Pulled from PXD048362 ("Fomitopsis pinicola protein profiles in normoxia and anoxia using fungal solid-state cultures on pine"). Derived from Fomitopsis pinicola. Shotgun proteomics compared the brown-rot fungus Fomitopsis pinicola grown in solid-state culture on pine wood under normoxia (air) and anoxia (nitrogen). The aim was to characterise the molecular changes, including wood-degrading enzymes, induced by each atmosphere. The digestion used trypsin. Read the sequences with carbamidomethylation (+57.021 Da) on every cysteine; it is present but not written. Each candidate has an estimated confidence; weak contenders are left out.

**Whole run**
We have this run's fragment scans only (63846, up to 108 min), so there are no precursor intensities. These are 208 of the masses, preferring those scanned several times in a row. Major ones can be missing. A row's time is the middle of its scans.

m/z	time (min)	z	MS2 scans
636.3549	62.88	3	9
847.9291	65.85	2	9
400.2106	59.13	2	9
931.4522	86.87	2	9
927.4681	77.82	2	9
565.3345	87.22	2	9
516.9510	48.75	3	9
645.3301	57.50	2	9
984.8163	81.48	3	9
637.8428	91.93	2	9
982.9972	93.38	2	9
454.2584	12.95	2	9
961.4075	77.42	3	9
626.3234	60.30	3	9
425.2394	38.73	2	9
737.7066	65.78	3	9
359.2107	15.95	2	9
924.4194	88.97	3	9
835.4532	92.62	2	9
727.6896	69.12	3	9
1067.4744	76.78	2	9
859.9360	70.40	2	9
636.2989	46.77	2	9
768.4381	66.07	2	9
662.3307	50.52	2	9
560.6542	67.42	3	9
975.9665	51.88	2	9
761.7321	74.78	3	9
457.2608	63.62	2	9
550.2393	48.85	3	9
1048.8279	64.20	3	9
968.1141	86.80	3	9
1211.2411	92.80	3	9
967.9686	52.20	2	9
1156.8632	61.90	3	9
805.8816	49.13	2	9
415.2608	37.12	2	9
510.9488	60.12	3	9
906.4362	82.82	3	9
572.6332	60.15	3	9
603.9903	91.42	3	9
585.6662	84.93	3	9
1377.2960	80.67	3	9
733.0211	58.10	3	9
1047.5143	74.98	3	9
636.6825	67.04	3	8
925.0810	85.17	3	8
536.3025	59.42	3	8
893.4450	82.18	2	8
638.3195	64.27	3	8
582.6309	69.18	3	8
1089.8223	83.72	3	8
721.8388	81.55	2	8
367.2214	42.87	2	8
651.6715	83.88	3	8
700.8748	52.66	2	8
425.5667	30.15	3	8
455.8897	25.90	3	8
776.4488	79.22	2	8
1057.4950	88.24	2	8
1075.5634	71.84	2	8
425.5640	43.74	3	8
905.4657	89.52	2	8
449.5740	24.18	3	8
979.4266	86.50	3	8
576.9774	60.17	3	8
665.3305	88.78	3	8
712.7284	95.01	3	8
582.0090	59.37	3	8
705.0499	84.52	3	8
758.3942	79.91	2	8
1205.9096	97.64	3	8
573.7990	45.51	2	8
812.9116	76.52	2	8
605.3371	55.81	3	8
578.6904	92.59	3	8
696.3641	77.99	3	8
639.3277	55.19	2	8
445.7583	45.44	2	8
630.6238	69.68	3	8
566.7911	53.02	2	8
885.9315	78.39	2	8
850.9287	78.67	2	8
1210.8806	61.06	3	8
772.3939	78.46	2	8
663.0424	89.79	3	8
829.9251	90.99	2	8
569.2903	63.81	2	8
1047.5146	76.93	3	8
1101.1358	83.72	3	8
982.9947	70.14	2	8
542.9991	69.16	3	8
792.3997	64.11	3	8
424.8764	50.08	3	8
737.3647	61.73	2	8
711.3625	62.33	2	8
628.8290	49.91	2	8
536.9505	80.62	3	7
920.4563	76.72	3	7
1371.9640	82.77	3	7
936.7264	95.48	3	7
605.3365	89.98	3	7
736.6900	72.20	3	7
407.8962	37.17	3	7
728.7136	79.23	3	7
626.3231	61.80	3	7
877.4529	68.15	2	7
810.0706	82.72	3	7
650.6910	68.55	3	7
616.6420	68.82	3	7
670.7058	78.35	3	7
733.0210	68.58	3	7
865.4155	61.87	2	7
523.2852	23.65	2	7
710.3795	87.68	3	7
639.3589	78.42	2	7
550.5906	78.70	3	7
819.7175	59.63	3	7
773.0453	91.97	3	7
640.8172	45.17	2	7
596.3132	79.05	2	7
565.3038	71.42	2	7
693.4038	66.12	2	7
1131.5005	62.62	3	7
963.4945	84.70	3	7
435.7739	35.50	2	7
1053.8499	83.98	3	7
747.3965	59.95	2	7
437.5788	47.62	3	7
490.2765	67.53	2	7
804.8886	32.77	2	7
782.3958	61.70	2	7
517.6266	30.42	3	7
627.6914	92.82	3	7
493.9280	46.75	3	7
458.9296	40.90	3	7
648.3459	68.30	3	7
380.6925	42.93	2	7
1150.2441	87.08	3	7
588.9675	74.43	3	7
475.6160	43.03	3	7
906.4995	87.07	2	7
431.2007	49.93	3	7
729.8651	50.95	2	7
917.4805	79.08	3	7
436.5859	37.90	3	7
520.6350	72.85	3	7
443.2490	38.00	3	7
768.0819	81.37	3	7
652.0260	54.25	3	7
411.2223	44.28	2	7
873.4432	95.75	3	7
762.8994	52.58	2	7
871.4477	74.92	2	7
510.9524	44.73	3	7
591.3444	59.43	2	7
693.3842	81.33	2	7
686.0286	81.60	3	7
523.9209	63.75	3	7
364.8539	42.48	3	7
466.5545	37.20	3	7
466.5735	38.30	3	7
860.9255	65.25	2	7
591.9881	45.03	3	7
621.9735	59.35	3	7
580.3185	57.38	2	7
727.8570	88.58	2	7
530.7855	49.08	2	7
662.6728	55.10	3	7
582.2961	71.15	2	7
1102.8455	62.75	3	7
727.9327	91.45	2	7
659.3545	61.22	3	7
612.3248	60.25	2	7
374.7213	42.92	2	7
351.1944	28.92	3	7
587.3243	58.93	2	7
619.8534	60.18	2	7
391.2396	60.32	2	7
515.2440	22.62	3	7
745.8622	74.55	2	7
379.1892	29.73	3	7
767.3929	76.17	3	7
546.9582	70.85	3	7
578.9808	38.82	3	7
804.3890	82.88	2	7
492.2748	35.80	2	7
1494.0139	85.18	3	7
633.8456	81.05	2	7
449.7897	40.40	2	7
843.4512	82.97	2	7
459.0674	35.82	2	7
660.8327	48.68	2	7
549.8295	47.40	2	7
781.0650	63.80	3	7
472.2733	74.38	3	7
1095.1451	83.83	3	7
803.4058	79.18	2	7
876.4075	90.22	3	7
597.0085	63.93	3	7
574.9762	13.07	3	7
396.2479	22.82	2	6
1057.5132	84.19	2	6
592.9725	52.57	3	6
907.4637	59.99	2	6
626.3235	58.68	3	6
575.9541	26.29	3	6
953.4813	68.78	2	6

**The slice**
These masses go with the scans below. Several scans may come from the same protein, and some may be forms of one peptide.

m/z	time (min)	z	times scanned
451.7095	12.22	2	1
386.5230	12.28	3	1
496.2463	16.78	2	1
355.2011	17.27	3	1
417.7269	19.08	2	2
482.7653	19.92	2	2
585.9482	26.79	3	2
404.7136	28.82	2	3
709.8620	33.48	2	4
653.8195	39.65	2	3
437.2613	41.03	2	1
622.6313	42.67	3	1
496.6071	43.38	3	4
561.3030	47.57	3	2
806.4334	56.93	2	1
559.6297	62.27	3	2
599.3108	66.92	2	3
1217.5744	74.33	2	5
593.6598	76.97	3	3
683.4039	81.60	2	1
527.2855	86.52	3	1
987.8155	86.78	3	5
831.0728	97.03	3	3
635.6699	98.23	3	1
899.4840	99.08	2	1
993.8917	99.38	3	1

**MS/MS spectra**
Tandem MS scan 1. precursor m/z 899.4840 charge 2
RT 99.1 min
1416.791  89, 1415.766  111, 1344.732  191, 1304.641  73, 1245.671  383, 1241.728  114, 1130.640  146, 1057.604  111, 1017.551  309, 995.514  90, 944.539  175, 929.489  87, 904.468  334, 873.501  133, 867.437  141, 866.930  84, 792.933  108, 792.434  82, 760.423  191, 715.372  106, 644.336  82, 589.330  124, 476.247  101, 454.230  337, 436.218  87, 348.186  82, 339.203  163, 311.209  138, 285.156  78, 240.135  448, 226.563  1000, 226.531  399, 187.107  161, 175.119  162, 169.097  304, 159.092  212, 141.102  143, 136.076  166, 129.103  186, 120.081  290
Proposed peptides:
* DVPAAVDIISDILQNSK, probability 0.99
From: mitochondrial processing peptidase (FOMPIDRAFT_1023870, S8E5F8, Fomitopsis schrenkii)
Annotated peaks:
| m/z | ion |
|---|---|
| 240.135 | internal-PAA |
| 1245.671 | y11 |
| 454.230 | b5 |
| 904.468 | y8 |
| 1017.551 | y9 |
| 1344.732 | y12 |
| 129.103 | y1-H2O |
| 339.203 | internal-VPAA |
| 187.107 | a2 |
| 1130.640 | y10 |
| 589.330 | y5 |
| 1415.766 | y13 |
| 792.933 | y15(2+) iso1 |
| 476.247 | y4 |
| 436.218 | b5-H2O |
| 348.186 | y3 |
| 792.434 | y15(2+) |

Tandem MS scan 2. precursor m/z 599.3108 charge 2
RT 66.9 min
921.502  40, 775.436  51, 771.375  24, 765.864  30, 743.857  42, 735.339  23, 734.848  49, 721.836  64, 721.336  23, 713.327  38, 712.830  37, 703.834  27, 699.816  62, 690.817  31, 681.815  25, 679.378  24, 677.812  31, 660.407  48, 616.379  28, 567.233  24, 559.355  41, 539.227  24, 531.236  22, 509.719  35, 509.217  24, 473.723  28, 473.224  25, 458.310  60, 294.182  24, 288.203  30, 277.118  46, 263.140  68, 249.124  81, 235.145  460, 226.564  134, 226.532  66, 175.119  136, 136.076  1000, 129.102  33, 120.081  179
Proposed peptides:
* FEEINASLFK, probability 0.90
From: non-chaperonin molecular chaperone ATPase (FOMPIDRAFT_1021055, S8ENZ4, Fomitopsis schrenkii)
Annotated peaks:
| m/z | ion |
|---|---|
| 120.081 | immonium F |
| 249.124 | a2 |
| 775.436 | y7-NH3 |
| 277.118 | b2 |
| 921.502 | y8 |
| 129.102 | y1-H2O |
| 294.182 | y2 |
| 679.378 | y6 |

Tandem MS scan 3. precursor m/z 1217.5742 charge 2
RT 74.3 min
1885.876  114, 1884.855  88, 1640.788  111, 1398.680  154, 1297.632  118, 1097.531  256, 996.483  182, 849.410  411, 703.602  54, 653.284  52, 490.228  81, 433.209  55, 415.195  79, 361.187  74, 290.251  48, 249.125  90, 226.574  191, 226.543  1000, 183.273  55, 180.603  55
Proposed peptides:
* TFTTVEDNQTTVTFPVYEGER, probability 0.99
From: non-chaperonin molecular chaperone ATPase (FOMPIDRAFT_1021055, S8ENZ4, Fomitopsis schrenkii)
Annotated peaks:
| m/z | ion |
|---|---|
| 849.410 | y7 |
| 1097.531 | y9 |
| 996.483 | y8 |
| 1398.680 | y12 |
| 1297.632 | y11 |
| 1640.788 | y14 |
| 249.125 | b2 |
| 1884.855 | y16 |
| 490.228 | y4 |
| 361.187 | y3 |
| 433.209 | b4-H2O |
| 653.284 | y5 |

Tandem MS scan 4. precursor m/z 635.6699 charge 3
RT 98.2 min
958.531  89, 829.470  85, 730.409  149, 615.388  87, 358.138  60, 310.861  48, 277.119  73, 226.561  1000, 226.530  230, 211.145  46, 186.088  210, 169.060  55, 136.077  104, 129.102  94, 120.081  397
Proposed peptides:
* GQAELVTTFEVDANGLLK, probability 0.90
From: non-chaperonin molecular chaperone ATPase (FOMPIDRAFT_1021055, S8ENZ4, Fomitopsis schrenkii)
Annotated peaks:
| m/z | ion |
|---|---|
| 120.081 | immonium F |
| 186.088 | b2 |
| 730.409 | y7 |
| 129.102 | y1-H2O |
| 958.531 | y9 |
| 615.388 | y6 |
| 829.470 | y8 |
| 358.138 | internal-DANG |
| 169.060 | b2-NH3 |

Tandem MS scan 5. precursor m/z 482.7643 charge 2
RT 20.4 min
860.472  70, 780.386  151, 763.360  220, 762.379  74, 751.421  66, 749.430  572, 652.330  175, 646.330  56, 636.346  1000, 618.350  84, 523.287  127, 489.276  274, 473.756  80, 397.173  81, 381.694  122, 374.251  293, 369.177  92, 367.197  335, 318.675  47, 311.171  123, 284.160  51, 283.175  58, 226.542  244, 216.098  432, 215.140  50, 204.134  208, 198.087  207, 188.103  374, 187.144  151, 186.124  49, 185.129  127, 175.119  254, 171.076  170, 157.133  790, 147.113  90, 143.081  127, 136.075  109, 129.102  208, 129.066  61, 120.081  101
Proposed peptides:
* NTIFDAKR, probability 0.99
From: non-chaperonin molecular chaperone ATPase (FOMPIDRAFT_1021055, S8ENZ4, Fomitopsis schrenkii)
Annotated peaks:
| m/z | ion |
|---|---|
| 636.346 | y5 |
| 749.430 | y6 |
| 216.098 | b2 |
| 188.103 | a2 |
| 374.251 | y3 |
| 489.276 | y4 |
| 175.119 | y1 |
| 198.087 | b2-H2O |
| 187.144 | internal-TI-CO |
| 311.171 | b3-H2O |
| 120.081 | immonium F |
| 473.756 | precursor-H2O(2+) |
| 215.140 | internal-TI |
| 318.675 | y5(2+) |
Looks chimeric with: AIQEGVYGK (2+), giving y1 147.113, b2 185.129, y2 204.134, y3 367.197, y5 523.287, y6 652.330, y7 780.386

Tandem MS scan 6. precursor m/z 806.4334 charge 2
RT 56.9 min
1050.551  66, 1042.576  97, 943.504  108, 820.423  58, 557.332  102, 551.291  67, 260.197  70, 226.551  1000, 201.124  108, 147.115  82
Proposed peptides:
* QLEQAVDAVTPAEIK, probability 0.90
From: mitochondrial processing peptidase (FOMPIDRAFT_1023870, S8E5F8, Fomitopsis schrenkii)
Annotated peaks:
| m/z | ion |
|---|---|
| 943.504 | y9 |
| 557.332 | y5 |
| 1042.576 | y10 |
| 147.115 | y1 |
| 260.197 | y2 |

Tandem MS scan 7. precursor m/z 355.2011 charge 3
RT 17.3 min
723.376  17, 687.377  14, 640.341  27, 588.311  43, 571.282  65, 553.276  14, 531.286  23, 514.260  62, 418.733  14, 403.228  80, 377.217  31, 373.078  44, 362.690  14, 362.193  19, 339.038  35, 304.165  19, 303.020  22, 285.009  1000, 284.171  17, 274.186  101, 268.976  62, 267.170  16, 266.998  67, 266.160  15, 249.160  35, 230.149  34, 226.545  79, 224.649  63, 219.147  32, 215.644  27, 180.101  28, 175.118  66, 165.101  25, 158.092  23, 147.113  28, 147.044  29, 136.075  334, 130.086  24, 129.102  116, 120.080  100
Proposed peptides:
* TKFVGQEVR, probability 0.99
From: mitochondrial processing peptidase (FOMPIDRAFT_1023870, S8E5F8, Fomitopsis schrenkii)
Annotated peaks:
| m/z | ion |
|---|---|
| 274.186 | y2 |
| 120.080 | immonium F |
| 403.228 | y3 |
| 175.118 | y1 |
| 571.282 | y5-NH3 |
| 514.260 | y4-NH3 |
| 588.311 | y5 |
| 230.149 | b2 |
| 377.217 | b3 |
| 531.286 | y4 |
| 158.092 | y1-NH3 |
| 304.165 | internal-FVG |
| 687.377 | y6 |

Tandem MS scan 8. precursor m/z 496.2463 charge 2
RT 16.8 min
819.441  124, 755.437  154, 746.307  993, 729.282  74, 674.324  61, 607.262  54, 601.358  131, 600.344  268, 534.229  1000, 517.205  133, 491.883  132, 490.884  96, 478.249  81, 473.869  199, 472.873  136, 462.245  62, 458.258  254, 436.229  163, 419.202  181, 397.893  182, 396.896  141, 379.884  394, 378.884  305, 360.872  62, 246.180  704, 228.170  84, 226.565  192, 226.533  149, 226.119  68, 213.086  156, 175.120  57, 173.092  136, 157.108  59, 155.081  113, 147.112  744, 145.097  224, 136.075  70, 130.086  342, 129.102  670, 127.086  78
Proposed peptides:
* RFDDPDVK, probability 0.98
From: non-chaperonin molecular chaperone ATPase (FOMPIDRAFT_1021055, S8ENZ4, Fomitopsis schrenkii)
Annotated peaks:
| m/z | ion |
|---|---|
| 534.229 | b4 |
| 746.307 | b6 |
| 147.112 | y1 |
| 246.180 | y2 |
| 129.102 | y1-H2O |
| 130.086 | y1-NH3 |
| 458.258 | y4 |
| 419.202 | b3 |
| 213.086 | internal-DP |
| 517.205 | b4-NH3 |
| 228.170 | y2-H2O |
| 729.282 | b6-NH3 |

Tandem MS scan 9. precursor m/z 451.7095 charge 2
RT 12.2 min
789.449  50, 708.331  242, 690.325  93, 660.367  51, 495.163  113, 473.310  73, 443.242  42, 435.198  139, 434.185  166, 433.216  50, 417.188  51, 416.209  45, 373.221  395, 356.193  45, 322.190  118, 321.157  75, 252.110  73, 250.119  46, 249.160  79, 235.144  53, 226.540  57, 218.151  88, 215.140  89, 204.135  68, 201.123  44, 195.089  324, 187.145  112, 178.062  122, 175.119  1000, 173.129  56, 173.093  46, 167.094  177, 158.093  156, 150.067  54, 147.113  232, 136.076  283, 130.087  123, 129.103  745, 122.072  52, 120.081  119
Proposed peptides:
* GHGYDPTR, probability 0.90
From: Heat shock protein 30 (FOMPIDRAFT_1044655, S8G7V5, Fomitopsis schrenkii)
Annotated peaks:
| m/z | ion |
|---|---|
| 175.119 | y1 |
| 373.221 | y3 |
| 195.089 | b2 |
| 136.076 | immonium Y |
| 708.331 | y6 |
| 167.094 | a2 |
| 158.093 | y1-NH3 |
| 690.325 | y6-H2O |
| 252.110 | b3 |
| 356.193 | y3-NH3 |

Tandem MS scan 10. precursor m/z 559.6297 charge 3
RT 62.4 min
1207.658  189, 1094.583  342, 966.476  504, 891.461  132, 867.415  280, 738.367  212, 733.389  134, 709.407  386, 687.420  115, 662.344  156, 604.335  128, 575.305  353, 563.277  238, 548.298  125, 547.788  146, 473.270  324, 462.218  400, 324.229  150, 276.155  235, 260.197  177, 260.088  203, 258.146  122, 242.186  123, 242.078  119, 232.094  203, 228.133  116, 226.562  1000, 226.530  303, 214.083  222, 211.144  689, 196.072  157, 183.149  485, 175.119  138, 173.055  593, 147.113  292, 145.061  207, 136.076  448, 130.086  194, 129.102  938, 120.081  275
Proposed peptides:
* DGSPLIKVEYLGEEK, probability 0.99
From: non-chaperonin molecular chaperone ATPase (FOMPIDRAFT_1021055, S8ENZ4, Fomitopsis schrenkii)
Annotated peaks:
| m/z | ion |
|---|---|
| 129.102 | y1-H2O |
| 211.144 | internal-PL |
| 173.055 | b2 |
| 966.476 | y8 |
| 183.149 | internal-PL-CO |
| 136.076 | immonium Y |
| 462.218 | y4 |
| 709.407 | y12(2+) |
| 575.305 | y5 |
| 1094.583 | y9 |
| 473.270 | y12(3+) |
| 147.113 | y1 |
| 867.415 | y7 |
| 276.155 | y2 |
| 738.367 | y6 |
| 145.061 | a2 |
| 260.088 | b3 |
| 232.094 | a3 |
| 130.086 | y1-NH3 |
| 1207.658 | y10 |
| 324.229 | internal-PLI |
| 547.788 | y9(2+) |
| 604.335 | y10(2+) |
| 242.186 | internal-IK |
| 258.146 | y2-H2O |
| 242.078 | b3-H2O |

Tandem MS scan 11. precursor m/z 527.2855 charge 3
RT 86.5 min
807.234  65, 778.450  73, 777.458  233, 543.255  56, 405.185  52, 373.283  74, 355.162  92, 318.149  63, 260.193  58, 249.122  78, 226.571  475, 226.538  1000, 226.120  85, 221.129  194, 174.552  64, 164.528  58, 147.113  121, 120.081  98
Proposed peptides:
* TFSPQEISSMVLIK, probability 0.90
From: non-chaperonin molecular chaperone ATPase (FOMPIDRAFT_1021055, S8ENZ4, Fomitopsis schrenkii)
Annotated peaks:
| m/z | ion |
|---|---|
| 777.458 | y7 |
| 221.129 | a2 |
| 147.113 | y1 |
| 120.081 | immonium F |
| 355.162 | internal-PQE |
| 249.122 | b2 |
| 373.283 | y3 |
| 318.149 | b3-H2O |
| 543.255 | b5-H2O |
| 405.185 | internal-SSMV |

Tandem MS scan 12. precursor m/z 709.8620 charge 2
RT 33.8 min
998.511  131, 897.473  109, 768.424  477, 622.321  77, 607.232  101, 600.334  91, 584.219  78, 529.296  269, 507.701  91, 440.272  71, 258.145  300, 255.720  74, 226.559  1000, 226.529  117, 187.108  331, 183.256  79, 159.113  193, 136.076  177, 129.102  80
Proposed peptides:
* SVAYTEPAAPVGEK, probability 0.99
From: Heat shock protein 30 (FOMPIDRAFT_1044655, S8G7V5, Fomitopsis schrenkii)
Annotated peaks:
| m/z | ion |
|---|---|
| 768.424 | y8 |
| 187.108 | b2 |
| 258.145 | b3 |
| 529.296 | y5 |
| 159.113 | a2 |
| 136.076 | immonium Y |
| 998.511 | y10 |
| 897.473 | y9 |
| 600.334 | y6 |
| 129.102 | y1-H2O |

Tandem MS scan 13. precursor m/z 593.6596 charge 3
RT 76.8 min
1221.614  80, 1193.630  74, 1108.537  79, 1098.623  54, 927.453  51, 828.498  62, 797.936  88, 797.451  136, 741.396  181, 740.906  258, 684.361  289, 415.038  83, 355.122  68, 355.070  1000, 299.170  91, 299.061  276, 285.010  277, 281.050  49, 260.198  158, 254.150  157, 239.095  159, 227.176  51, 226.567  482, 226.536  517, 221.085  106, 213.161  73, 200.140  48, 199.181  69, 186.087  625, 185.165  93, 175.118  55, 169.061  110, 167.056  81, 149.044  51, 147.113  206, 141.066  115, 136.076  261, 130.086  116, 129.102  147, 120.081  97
Proposed peptides:
* ANILSISRDDLASYIK, probability 0.90
From: mitochondrial processing peptidase (FOMPIDRAFT_1023870, S8E5F8, Fomitopsis schrenkii)
Annotated peaks:
| m/z | ion |
|---|---|
| 186.087 | b2 |
| 684.361 | y12(2+) |
| 136.076 | immonium Y |
| 740.906 | y13(2+) |
| 147.113 | y1 |
| 260.198 | y2 |
| 129.102 | y1-H2O |
| 797.451 | y14(2+) |
| 130.086 | y1-NH3 |
| 169.061 | b2-NH3 |
| 299.170 | b3 |

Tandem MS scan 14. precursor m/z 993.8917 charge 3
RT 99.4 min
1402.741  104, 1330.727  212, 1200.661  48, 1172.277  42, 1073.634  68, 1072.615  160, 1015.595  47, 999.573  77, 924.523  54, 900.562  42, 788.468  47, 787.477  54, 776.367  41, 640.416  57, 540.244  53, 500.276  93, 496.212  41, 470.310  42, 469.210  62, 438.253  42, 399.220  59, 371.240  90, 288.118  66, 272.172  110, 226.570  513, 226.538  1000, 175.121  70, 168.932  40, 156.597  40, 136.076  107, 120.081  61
Proposed peptides:
* TADLVLLDVAPLSLGVAMQGDIFGIVVPR, probability 0.90
From: non-chaperonin molecular chaperone ATPase (FOMPIDRAFT_1021055, S8ENZ4, Fomitopsis schrenkii)
Annotated peaks:
| m/z | ion |
|---|---|
| 1072.615 | y10 |
| 272.172 | y2 |
| 1402.741 | y13 |
| 500.276 | b5 |
| 371.240 | y3 |
| 175.121 | y1 |
| 288.118 | b3 |
| 120.081 | immonium F |
| 640.416 | y6 |
| 787.477 | y7 |
| 1200.661 | y11 |
| 1015.595 | y9 |
| 470.310 | y4 |
| 900.562 | y8 |

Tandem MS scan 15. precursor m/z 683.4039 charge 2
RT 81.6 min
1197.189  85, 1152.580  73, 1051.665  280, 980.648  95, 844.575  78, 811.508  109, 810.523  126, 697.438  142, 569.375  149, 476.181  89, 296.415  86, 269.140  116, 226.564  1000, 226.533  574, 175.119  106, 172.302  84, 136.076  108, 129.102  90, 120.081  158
Proposed peptides:
* QWAGLIQPIALR, probability 0.90
From: non-specific serine/threonine protein kinase (FOMPIDRAFT_1134622, S8DLB3, Fomitopsis schrenkii)
Annotated peaks:
| m/z | ion |
|---|---|
| 1051.665 | y10 |
| 569.375 | y5 |
| 697.438 | y6 |
| 810.523 | y7 |
| 175.119 | y1 |

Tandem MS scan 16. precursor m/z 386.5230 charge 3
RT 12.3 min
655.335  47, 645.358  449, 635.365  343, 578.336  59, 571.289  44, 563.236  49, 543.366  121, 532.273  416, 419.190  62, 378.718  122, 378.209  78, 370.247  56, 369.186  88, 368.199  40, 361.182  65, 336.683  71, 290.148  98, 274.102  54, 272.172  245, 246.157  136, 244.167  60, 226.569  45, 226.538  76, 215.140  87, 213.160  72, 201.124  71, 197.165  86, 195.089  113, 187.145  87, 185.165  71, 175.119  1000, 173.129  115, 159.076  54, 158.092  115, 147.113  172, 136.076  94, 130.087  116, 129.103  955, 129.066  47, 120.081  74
Proposed peptides:
* TKHDISDDAR, probability 0.90
From: non-chaperonin molecular chaperone ATPase (FOMPIDRAFT_1021055, S8ENZ4, Fomitopsis schrenkii)
Annotated peaks:
| m/z | ion |
|---|---|
| 175.119 | y1 |
| 246.157 | y2 |
| 158.092 | y1-NH3 |
| 361.182 | y3 |
| 563.236 | y5 |

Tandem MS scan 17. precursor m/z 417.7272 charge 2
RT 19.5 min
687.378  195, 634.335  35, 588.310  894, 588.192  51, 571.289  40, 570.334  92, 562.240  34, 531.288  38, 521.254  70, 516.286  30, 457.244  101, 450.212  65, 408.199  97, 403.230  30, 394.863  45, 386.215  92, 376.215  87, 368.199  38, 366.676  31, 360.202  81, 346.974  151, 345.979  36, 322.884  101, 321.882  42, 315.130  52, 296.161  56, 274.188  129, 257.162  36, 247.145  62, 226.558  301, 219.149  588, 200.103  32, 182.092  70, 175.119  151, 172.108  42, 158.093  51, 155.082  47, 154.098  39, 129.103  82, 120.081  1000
Compared with scan 7, this peptide measures about 229.14 Da lighter. Recurring here: that scan's y1, y2, y3, y4, y5 and y6.
Proposed peptides:
* FVGQEVR, probability 0.99
From: mitochondrial processing peptidase (FOMPIDRAFT_1023870, S8E5F8, Fomitopsis schrenkii)
Annotated peaks:
| m/z | ion |
|---|---|
| 120.081 | immonium F |
| 588.310 | y5 |
| 219.149 | a2 |
| 687.378 | y6 |
| 175.119 | y1 |
| 274.188 | y2 |
| 247.145 | b2 |
| 315.130 | internal-GQE |
| 158.093 | y1-NH3 |
| 571.289 | y5-NH3 |
| 531.288 | y4 |
| 257.162 | y2-NH3 |
| 403.230 | y3 |

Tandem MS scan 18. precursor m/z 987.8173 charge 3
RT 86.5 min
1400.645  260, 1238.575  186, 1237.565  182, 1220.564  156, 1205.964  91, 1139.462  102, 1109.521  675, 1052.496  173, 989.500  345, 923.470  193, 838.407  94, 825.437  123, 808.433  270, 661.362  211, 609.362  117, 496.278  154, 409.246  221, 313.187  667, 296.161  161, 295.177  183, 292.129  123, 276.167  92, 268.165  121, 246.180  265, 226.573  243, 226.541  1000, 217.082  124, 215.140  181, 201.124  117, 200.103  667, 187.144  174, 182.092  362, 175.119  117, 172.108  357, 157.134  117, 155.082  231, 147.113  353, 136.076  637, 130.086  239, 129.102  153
Proposed peptides:
* TLSSVTQTTVEVDSLYQGEDFSANITR, probability 0.90
From: non-chaperonin molecular chaperone ATPase (FOMPIDRAFT_1021055, S8ENZ4, Fomitopsis schrenkii)
Annotated peaks:
| m/z | ion |
|---|---|
| 1109.521 | y10 |
| 136.076 | immonium Y |
| 808.433 | y7 |
| 1400.645 | y12 |
| 661.362 | y6 |
| 923.470 | y8 |
| 215.140 | b2 |
| 187.144 | a2 |
| 1052.496 | y9 |
| 1220.564 | y11-NH3 |
| 175.119 | y1 |
| 276.167 | y2 |

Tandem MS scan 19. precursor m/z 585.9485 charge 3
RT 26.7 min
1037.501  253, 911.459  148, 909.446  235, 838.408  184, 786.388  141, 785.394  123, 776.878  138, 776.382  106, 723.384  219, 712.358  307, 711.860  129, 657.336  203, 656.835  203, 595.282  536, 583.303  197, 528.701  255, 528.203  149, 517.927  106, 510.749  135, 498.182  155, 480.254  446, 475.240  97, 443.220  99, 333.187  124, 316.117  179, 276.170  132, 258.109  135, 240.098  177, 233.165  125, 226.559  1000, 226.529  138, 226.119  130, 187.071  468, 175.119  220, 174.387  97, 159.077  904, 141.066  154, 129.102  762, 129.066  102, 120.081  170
Proposed peptides:
* DAEQFKQADKDFSAR, probability 0.99
From: non-chaperonin molecular chaperone ATPase (FOMPIDRAFT_1021055, S8ENZ4, Fomitopsis schrenkii)
Annotated peaks:
| m/z | ion |
|---|---|
| 159.077 | a2 |
| 595.282 | y5 |
| 187.071 | b2 |
| 480.254 | y4 |
| 712.358 | y12-NH3(2+) |
| 1037.501 | y9 |
| 909.446 | y8 |
| 175.119 | y1 |
| 723.384 | y6 |
| 657.336 | y11(2+) iso1 |
| 656.835 | y11(2+) |
| 583.303 | y10(2+) |
| 838.408 | y7 |
| 316.117 | b3 |
| 240.098 | internal-EQ-H2O |
| 120.081 | immonium F |
| 776.878 | y13-NH3(2+) |
| 510.749 | y9-NH3(2+) |
| 258.109 | internal-EQ |
| 276.170 | internal-FK |
| 711.860 | y12-H2O(2+) |
| 333.187 | y3 |
| 785.394 | y13(2+) |
| 776.382 | y13-H2O(2+) |

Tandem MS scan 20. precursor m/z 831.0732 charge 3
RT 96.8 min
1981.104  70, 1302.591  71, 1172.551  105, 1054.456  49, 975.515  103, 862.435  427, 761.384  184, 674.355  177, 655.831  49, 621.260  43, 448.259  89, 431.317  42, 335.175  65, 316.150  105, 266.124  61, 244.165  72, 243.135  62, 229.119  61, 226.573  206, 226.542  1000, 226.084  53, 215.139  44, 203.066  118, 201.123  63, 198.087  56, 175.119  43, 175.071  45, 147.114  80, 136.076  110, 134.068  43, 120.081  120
Proposed peptides:
* SDLESYIHQVENTITSPEIGMK, probability 0.90
From: non-chaperonin molecular chaperone ATPase (FOMPIDRAFT_1021055, S8ENZ4, Fomitopsis schrenkii)
Annotated peaks:
| m/z | ion |
|---|---|
| 862.435 | y8 |
| 761.384 | y7 |
| 674.355 | y6 |
| 203.066 | b2 |
| 136.076 | immonium Y |
| 316.150 | b3 |
| 1172.551 | b10 |
| 975.515 | y9 |
| 448.259 | y4 |
| 147.114 | y1 |
| 335.175 | y3 |
| 201.123 | internal-DL-CO |
| 243.135 | internal-LE |
| 229.119 | internal-DL |
| 266.124 | internal-HQ |
| 175.071 | a2 |
| 215.139 | internal-TI |

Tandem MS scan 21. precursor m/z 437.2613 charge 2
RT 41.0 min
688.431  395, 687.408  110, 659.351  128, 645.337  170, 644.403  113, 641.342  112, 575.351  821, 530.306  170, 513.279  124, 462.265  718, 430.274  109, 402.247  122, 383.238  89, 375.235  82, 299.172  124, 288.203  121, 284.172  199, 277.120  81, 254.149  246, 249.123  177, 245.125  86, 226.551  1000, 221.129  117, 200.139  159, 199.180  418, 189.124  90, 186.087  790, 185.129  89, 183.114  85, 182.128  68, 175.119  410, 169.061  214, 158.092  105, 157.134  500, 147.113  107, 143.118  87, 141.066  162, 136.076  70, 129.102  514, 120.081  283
Proposed peptides:
* ANILSISR, probability 0.99
From: mitochondrial processing peptidase (FOMPIDRAFT_1023870, S8E5F8, Fomitopsis schrenkii)
Annotated peaks:
| m/z | ion |
|---|---|
| 575.351 | y5 |
| 186.087 | b2 |
| 462.265 | y4 |
| 175.119 | y1 |
| 688.431 | y6 |
| 169.061 | b2-NH3 |
| 299.172 | b3 |
| 158.092 | a2 |
| 245.125 | y2-NH3 |
| 375.235 | y3 |

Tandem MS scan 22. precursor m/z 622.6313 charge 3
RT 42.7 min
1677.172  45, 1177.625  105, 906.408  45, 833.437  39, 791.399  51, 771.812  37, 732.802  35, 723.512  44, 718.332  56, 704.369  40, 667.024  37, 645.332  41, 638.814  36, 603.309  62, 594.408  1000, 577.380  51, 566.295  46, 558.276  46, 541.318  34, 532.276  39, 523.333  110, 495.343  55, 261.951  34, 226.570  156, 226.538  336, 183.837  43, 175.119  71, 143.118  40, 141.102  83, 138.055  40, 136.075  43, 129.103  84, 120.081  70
Proposed peptides:
* AM[Oxidation]EKLEIEDSTADELR, probability 0.90
From: non-chaperonin molecular chaperone ATPase (FOMPIDRAFT_1021055, S8ENZ4, Fomitopsis schrenkii)
Annotated peaks:
| m/z | ion |
|---|---|
| 175.119 | y1 |
| 603.309 | y5 |
| 718.332 | b6 |
| 791.399 | y7 |
| 906.408 | y8 |
| 704.369 | y6 |
| 532.276 | y4 |

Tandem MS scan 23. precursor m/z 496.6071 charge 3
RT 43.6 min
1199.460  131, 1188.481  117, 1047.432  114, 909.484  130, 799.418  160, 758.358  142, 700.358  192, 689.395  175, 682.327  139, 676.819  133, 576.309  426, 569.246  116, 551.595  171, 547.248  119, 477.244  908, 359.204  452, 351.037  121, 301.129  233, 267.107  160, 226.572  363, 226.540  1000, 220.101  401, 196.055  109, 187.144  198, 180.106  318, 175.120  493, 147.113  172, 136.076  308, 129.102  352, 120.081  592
Proposed peptides:
* EKVDDIVLVGGSTR, probability 0.90
From: non-chaperonin molecular chaperone ATPase (FOMPIDRAFT_1021055, S8ENZ4, Fomitopsis schrenkii)
Annotated peaks:
| m/z | ion |
|---|---|
| 477.244 | y5 |
| 175.120 | y1 |
| 576.309 | y6 |
| 700.358 | b6 |
| 689.395 | y7 |
| 799.418 | b7 |
| 682.327 | b6-H2O |
| 569.246 | b5-H2O |

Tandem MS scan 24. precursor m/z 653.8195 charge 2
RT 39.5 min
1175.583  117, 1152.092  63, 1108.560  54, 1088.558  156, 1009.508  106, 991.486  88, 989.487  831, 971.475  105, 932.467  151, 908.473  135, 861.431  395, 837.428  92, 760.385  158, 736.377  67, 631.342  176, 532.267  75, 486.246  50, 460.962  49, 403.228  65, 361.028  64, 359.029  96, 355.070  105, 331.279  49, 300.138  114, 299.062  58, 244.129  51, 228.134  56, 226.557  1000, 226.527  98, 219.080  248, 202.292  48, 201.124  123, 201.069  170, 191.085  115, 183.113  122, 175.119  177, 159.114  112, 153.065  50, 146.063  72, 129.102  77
Proposed peptides:
* MSVGATEVEVER, probability 0.99
From: mitochondrial processing peptidase (FOMPIDRAFT_1023870, S8E5F8, Fomitopsis schrenkii)
Annotated peaks:
| m/z | ion |
|---|---|
| 989.487 | y9 |
| 861.431 | y7 |
| 219.080 | b2 |
| 175.119 | y1 |
| 631.342 | y5 |
| 201.069 | b2-H2O |
| 760.385 | y6 |
| 1088.558 | y10 |
| 932.467 | y8 |
| 1175.583 | y11 |
| 191.085 | a2 |
| 300.138 | b3-H2O |
| 971.475 | y9-H2O |
| 532.267 | y4 |
| 403.228 | y3 |
| 228.134 | internal-VGA |
| 244.129 | internal-SVG |
| 486.246 | y9-H2O(2+) |

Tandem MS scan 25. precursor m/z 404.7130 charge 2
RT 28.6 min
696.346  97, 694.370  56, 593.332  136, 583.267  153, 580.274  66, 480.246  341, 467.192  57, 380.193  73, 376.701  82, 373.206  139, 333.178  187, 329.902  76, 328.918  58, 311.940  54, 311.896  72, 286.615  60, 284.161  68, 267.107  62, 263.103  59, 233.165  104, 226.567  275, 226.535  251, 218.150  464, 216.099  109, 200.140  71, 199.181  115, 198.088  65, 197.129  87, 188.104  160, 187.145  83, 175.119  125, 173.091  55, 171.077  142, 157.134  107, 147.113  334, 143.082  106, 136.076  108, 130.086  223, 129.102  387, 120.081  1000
Compared with scan 5, this peptide measures about 156.10 Da lighter. Shared peaks include that scan's b2. Moved by the same mass: that scan's y3 to 218.150 (y2 here), y4 to 333.178 (y3 here), y5 to 480.246 (y4 here), y6 to 593.332 (y5 here).
Proposed peptides:
* NTIFDAK, probability 0.99
From: non-chaperonin molecular chaperone ATPase (FOMPIDRAFT_1021055, S8ENZ4, Fomitopsis schrenkii)
Annotated peaks:
| m/z | ion |
|---|---|
| 120.081 | immonium F |
| 218.150 | y2 |
| 129.102 | y1-H2O |
| 480.246 | y4 |
| 147.113 | y1 |
| 130.086 | y1-NH3 |
| 333.178 | y3 |
| 188.104 | a2 |
| 593.332 | y5 |
| 216.099 | b2 |
| 200.140 | y2-H2O |
| 198.088 | b2-H2O |
| 263.103 | internal-FD |

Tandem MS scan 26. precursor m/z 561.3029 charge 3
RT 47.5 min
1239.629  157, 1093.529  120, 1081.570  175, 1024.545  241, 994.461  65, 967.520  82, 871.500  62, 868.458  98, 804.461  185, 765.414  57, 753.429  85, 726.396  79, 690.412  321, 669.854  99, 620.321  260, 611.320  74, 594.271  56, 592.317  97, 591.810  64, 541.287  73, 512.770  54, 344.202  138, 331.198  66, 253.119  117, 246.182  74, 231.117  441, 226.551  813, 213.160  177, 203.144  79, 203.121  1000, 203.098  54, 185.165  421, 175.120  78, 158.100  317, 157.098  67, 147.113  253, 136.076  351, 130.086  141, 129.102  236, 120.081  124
Proposed peptides:
* MVLVGTGGVDHQELVK, probability 0.99
From: mitochondrial processing peptidase (FOMPIDRAFT_1023870, S8E5F8, Fomitopsis schrenkii)
Annotated peaks:
| m/z | ion |
|---|---|
| 203.121 | a2 |
| 231.117 | b2 |
| 185.165 | internal-VL-CO |
| 620.321 | y12(2+) |
| 147.113 | y1 |
| 1024.545 | y9 |
| 129.102 | y1-H2O |
| 213.160 | internal-VL |
| 1081.570 | y10 |
| 1239.629 | y12 |
| 130.086 | y1-NH3 |
| 344.202 | b3 |
| 669.854 | y13(2+) |
| 868.458 | y7 |
| 753.429 | y6 |
| 967.520 | y8 |
| 726.396 | y14(2+) |
| 246.182 | y2 |
| 611.320 | y12-H2O(2+) |
| 541.287 | y10(2+) |
| 157.098 | internal-VG |
| 591.810 | y11(2+) |
| 512.770 | y9(2+) |

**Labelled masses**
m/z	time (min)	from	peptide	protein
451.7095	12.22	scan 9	GHGYDPTR	Heat shock protein 30 (S8G7V5)
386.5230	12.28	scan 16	TKHDISDDAR	non-chaperonin molecular chaperone ATPase (S8ENZ4)
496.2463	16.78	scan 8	RFDDPDVK	non-chaperonin molecular chaperone ATPase (S8ENZ4)
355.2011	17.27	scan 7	TKFVGQEVR	mitochondrial processing peptidase (S8E5F8)
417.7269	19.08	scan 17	FVGQEVR	mitochondrial processing peptidase (S8E5F8)
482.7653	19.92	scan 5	NTIFDAKR	non-chaperonin molecular chaperone ATPase (S8ENZ4)
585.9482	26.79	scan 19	DAEQFKQADKDFSAR	non-chaperonin molecular chaperone ATPase (S8ENZ4)
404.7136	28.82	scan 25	NTIFDAK	non-chaperonin molecular chaperone ATPase (S8ENZ4)
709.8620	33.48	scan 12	SVAYTEPAAPVGEK	Heat shock protein 30 (S8G7V5)
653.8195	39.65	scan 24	MSVGATEVEVER	mitochondrial processing peptidase (S8E5F8)
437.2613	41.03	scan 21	ANILSISR	mitochondrial processing peptidase (S8E5F8)
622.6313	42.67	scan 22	AM[Oxidation]EKLEIEDSTADELR	non-chaperonin molecular chaperone ATPase (S8ENZ4)
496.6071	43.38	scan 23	EKVDDIVLVGGSTR	non-chaperonin molecular chaperone ATPase (S8ENZ4)
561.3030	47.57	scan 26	MVLVGTGGVDHQELVK	mitochondrial processing peptidase (S8E5F8)
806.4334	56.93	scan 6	QLEQAVDAVTPAEIK	mitochondrial processing peptidase (S8E5F8)
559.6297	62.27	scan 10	DGSPLIKVEYLGEEK	non-chaperonin molecular chaperone ATPase (S8ENZ4)
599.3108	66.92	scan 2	FEEINASLFK	non-chaperonin molecular chaperone ATPase (S8ENZ4)
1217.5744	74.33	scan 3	TFTTVEDNQTTVTFPVYEGER	non-chaperonin molecular chaperone ATPase (S8ENZ4)
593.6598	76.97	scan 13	ANILSISRDDLASYIK	mitochondrial processing peptidase (S8E5F8)
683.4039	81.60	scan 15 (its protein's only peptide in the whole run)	QWAGLIQPIALR	non-specific serine/threonine protein kinase (S8DLB3) (rests on one peptide)
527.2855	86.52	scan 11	TFSPQEISSMVLIK	non-chaperonin molecular chaperone ATPase (S8ENZ4)
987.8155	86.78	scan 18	TLSSVTQTTVEVDSLYQGEDFSANITR	non-chaperonin molecular chaperone ATPase (S8ENZ4)
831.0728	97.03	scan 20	SDLESYIHQVENTITSPEIGMK	non-chaperonin molecular chaperone ATPase (S8ENZ4)
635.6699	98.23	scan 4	GQAELVTTFEVDANGLLK	non-chaperonin molecular chaperone ATPase (S8ENZ4)
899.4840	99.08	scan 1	DVPAAVDIISDILQNSK	mitochondrial processing peptidase (S8E5F8)
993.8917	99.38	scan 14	TADLVLLDVAPLSLGVAMQGDIFGIVVPR	non-chaperonin molecular chaperone ATPase (S8ENZ4)

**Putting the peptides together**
- Scans 1, 6, 7, 13, 17, 21, 24 and 26: 8 peptides of mitochondrial processing peptidase (FOMPIDRAFT_1023870, S8E5F8, Fomitopsis schrenkii). These scans cover residues 130-146, 197-212, 220-235, 261-269, 373-384 and 422-436 of its 474 residues.
- Scans 2, 3, 4, 5, 8, 10, 11, 14, 16, 18, 19, 20, 22, 23 and 25: 15 peptides of non-chaperonin molecular chaperone ATPase (FOMPIDRAFT_1021055, S8ENZ4, Fomitopsis schrenkii). These scans cover residues 69-76, 81-88, 102-130, 253-262, 277-303, 306-315, 333-346, 392-420, 431-451, 474-491, 525-539, 544-565 and 581-596 of its 614 residues.
- Scans 9 and 12: 2 peptides of Heat shock protein 30 (FOMPIDRAFT_1044655, S8G7V5, Fomitopsis schrenkii). These scans cover residues 89-96 and 257-270 of its 275 residues.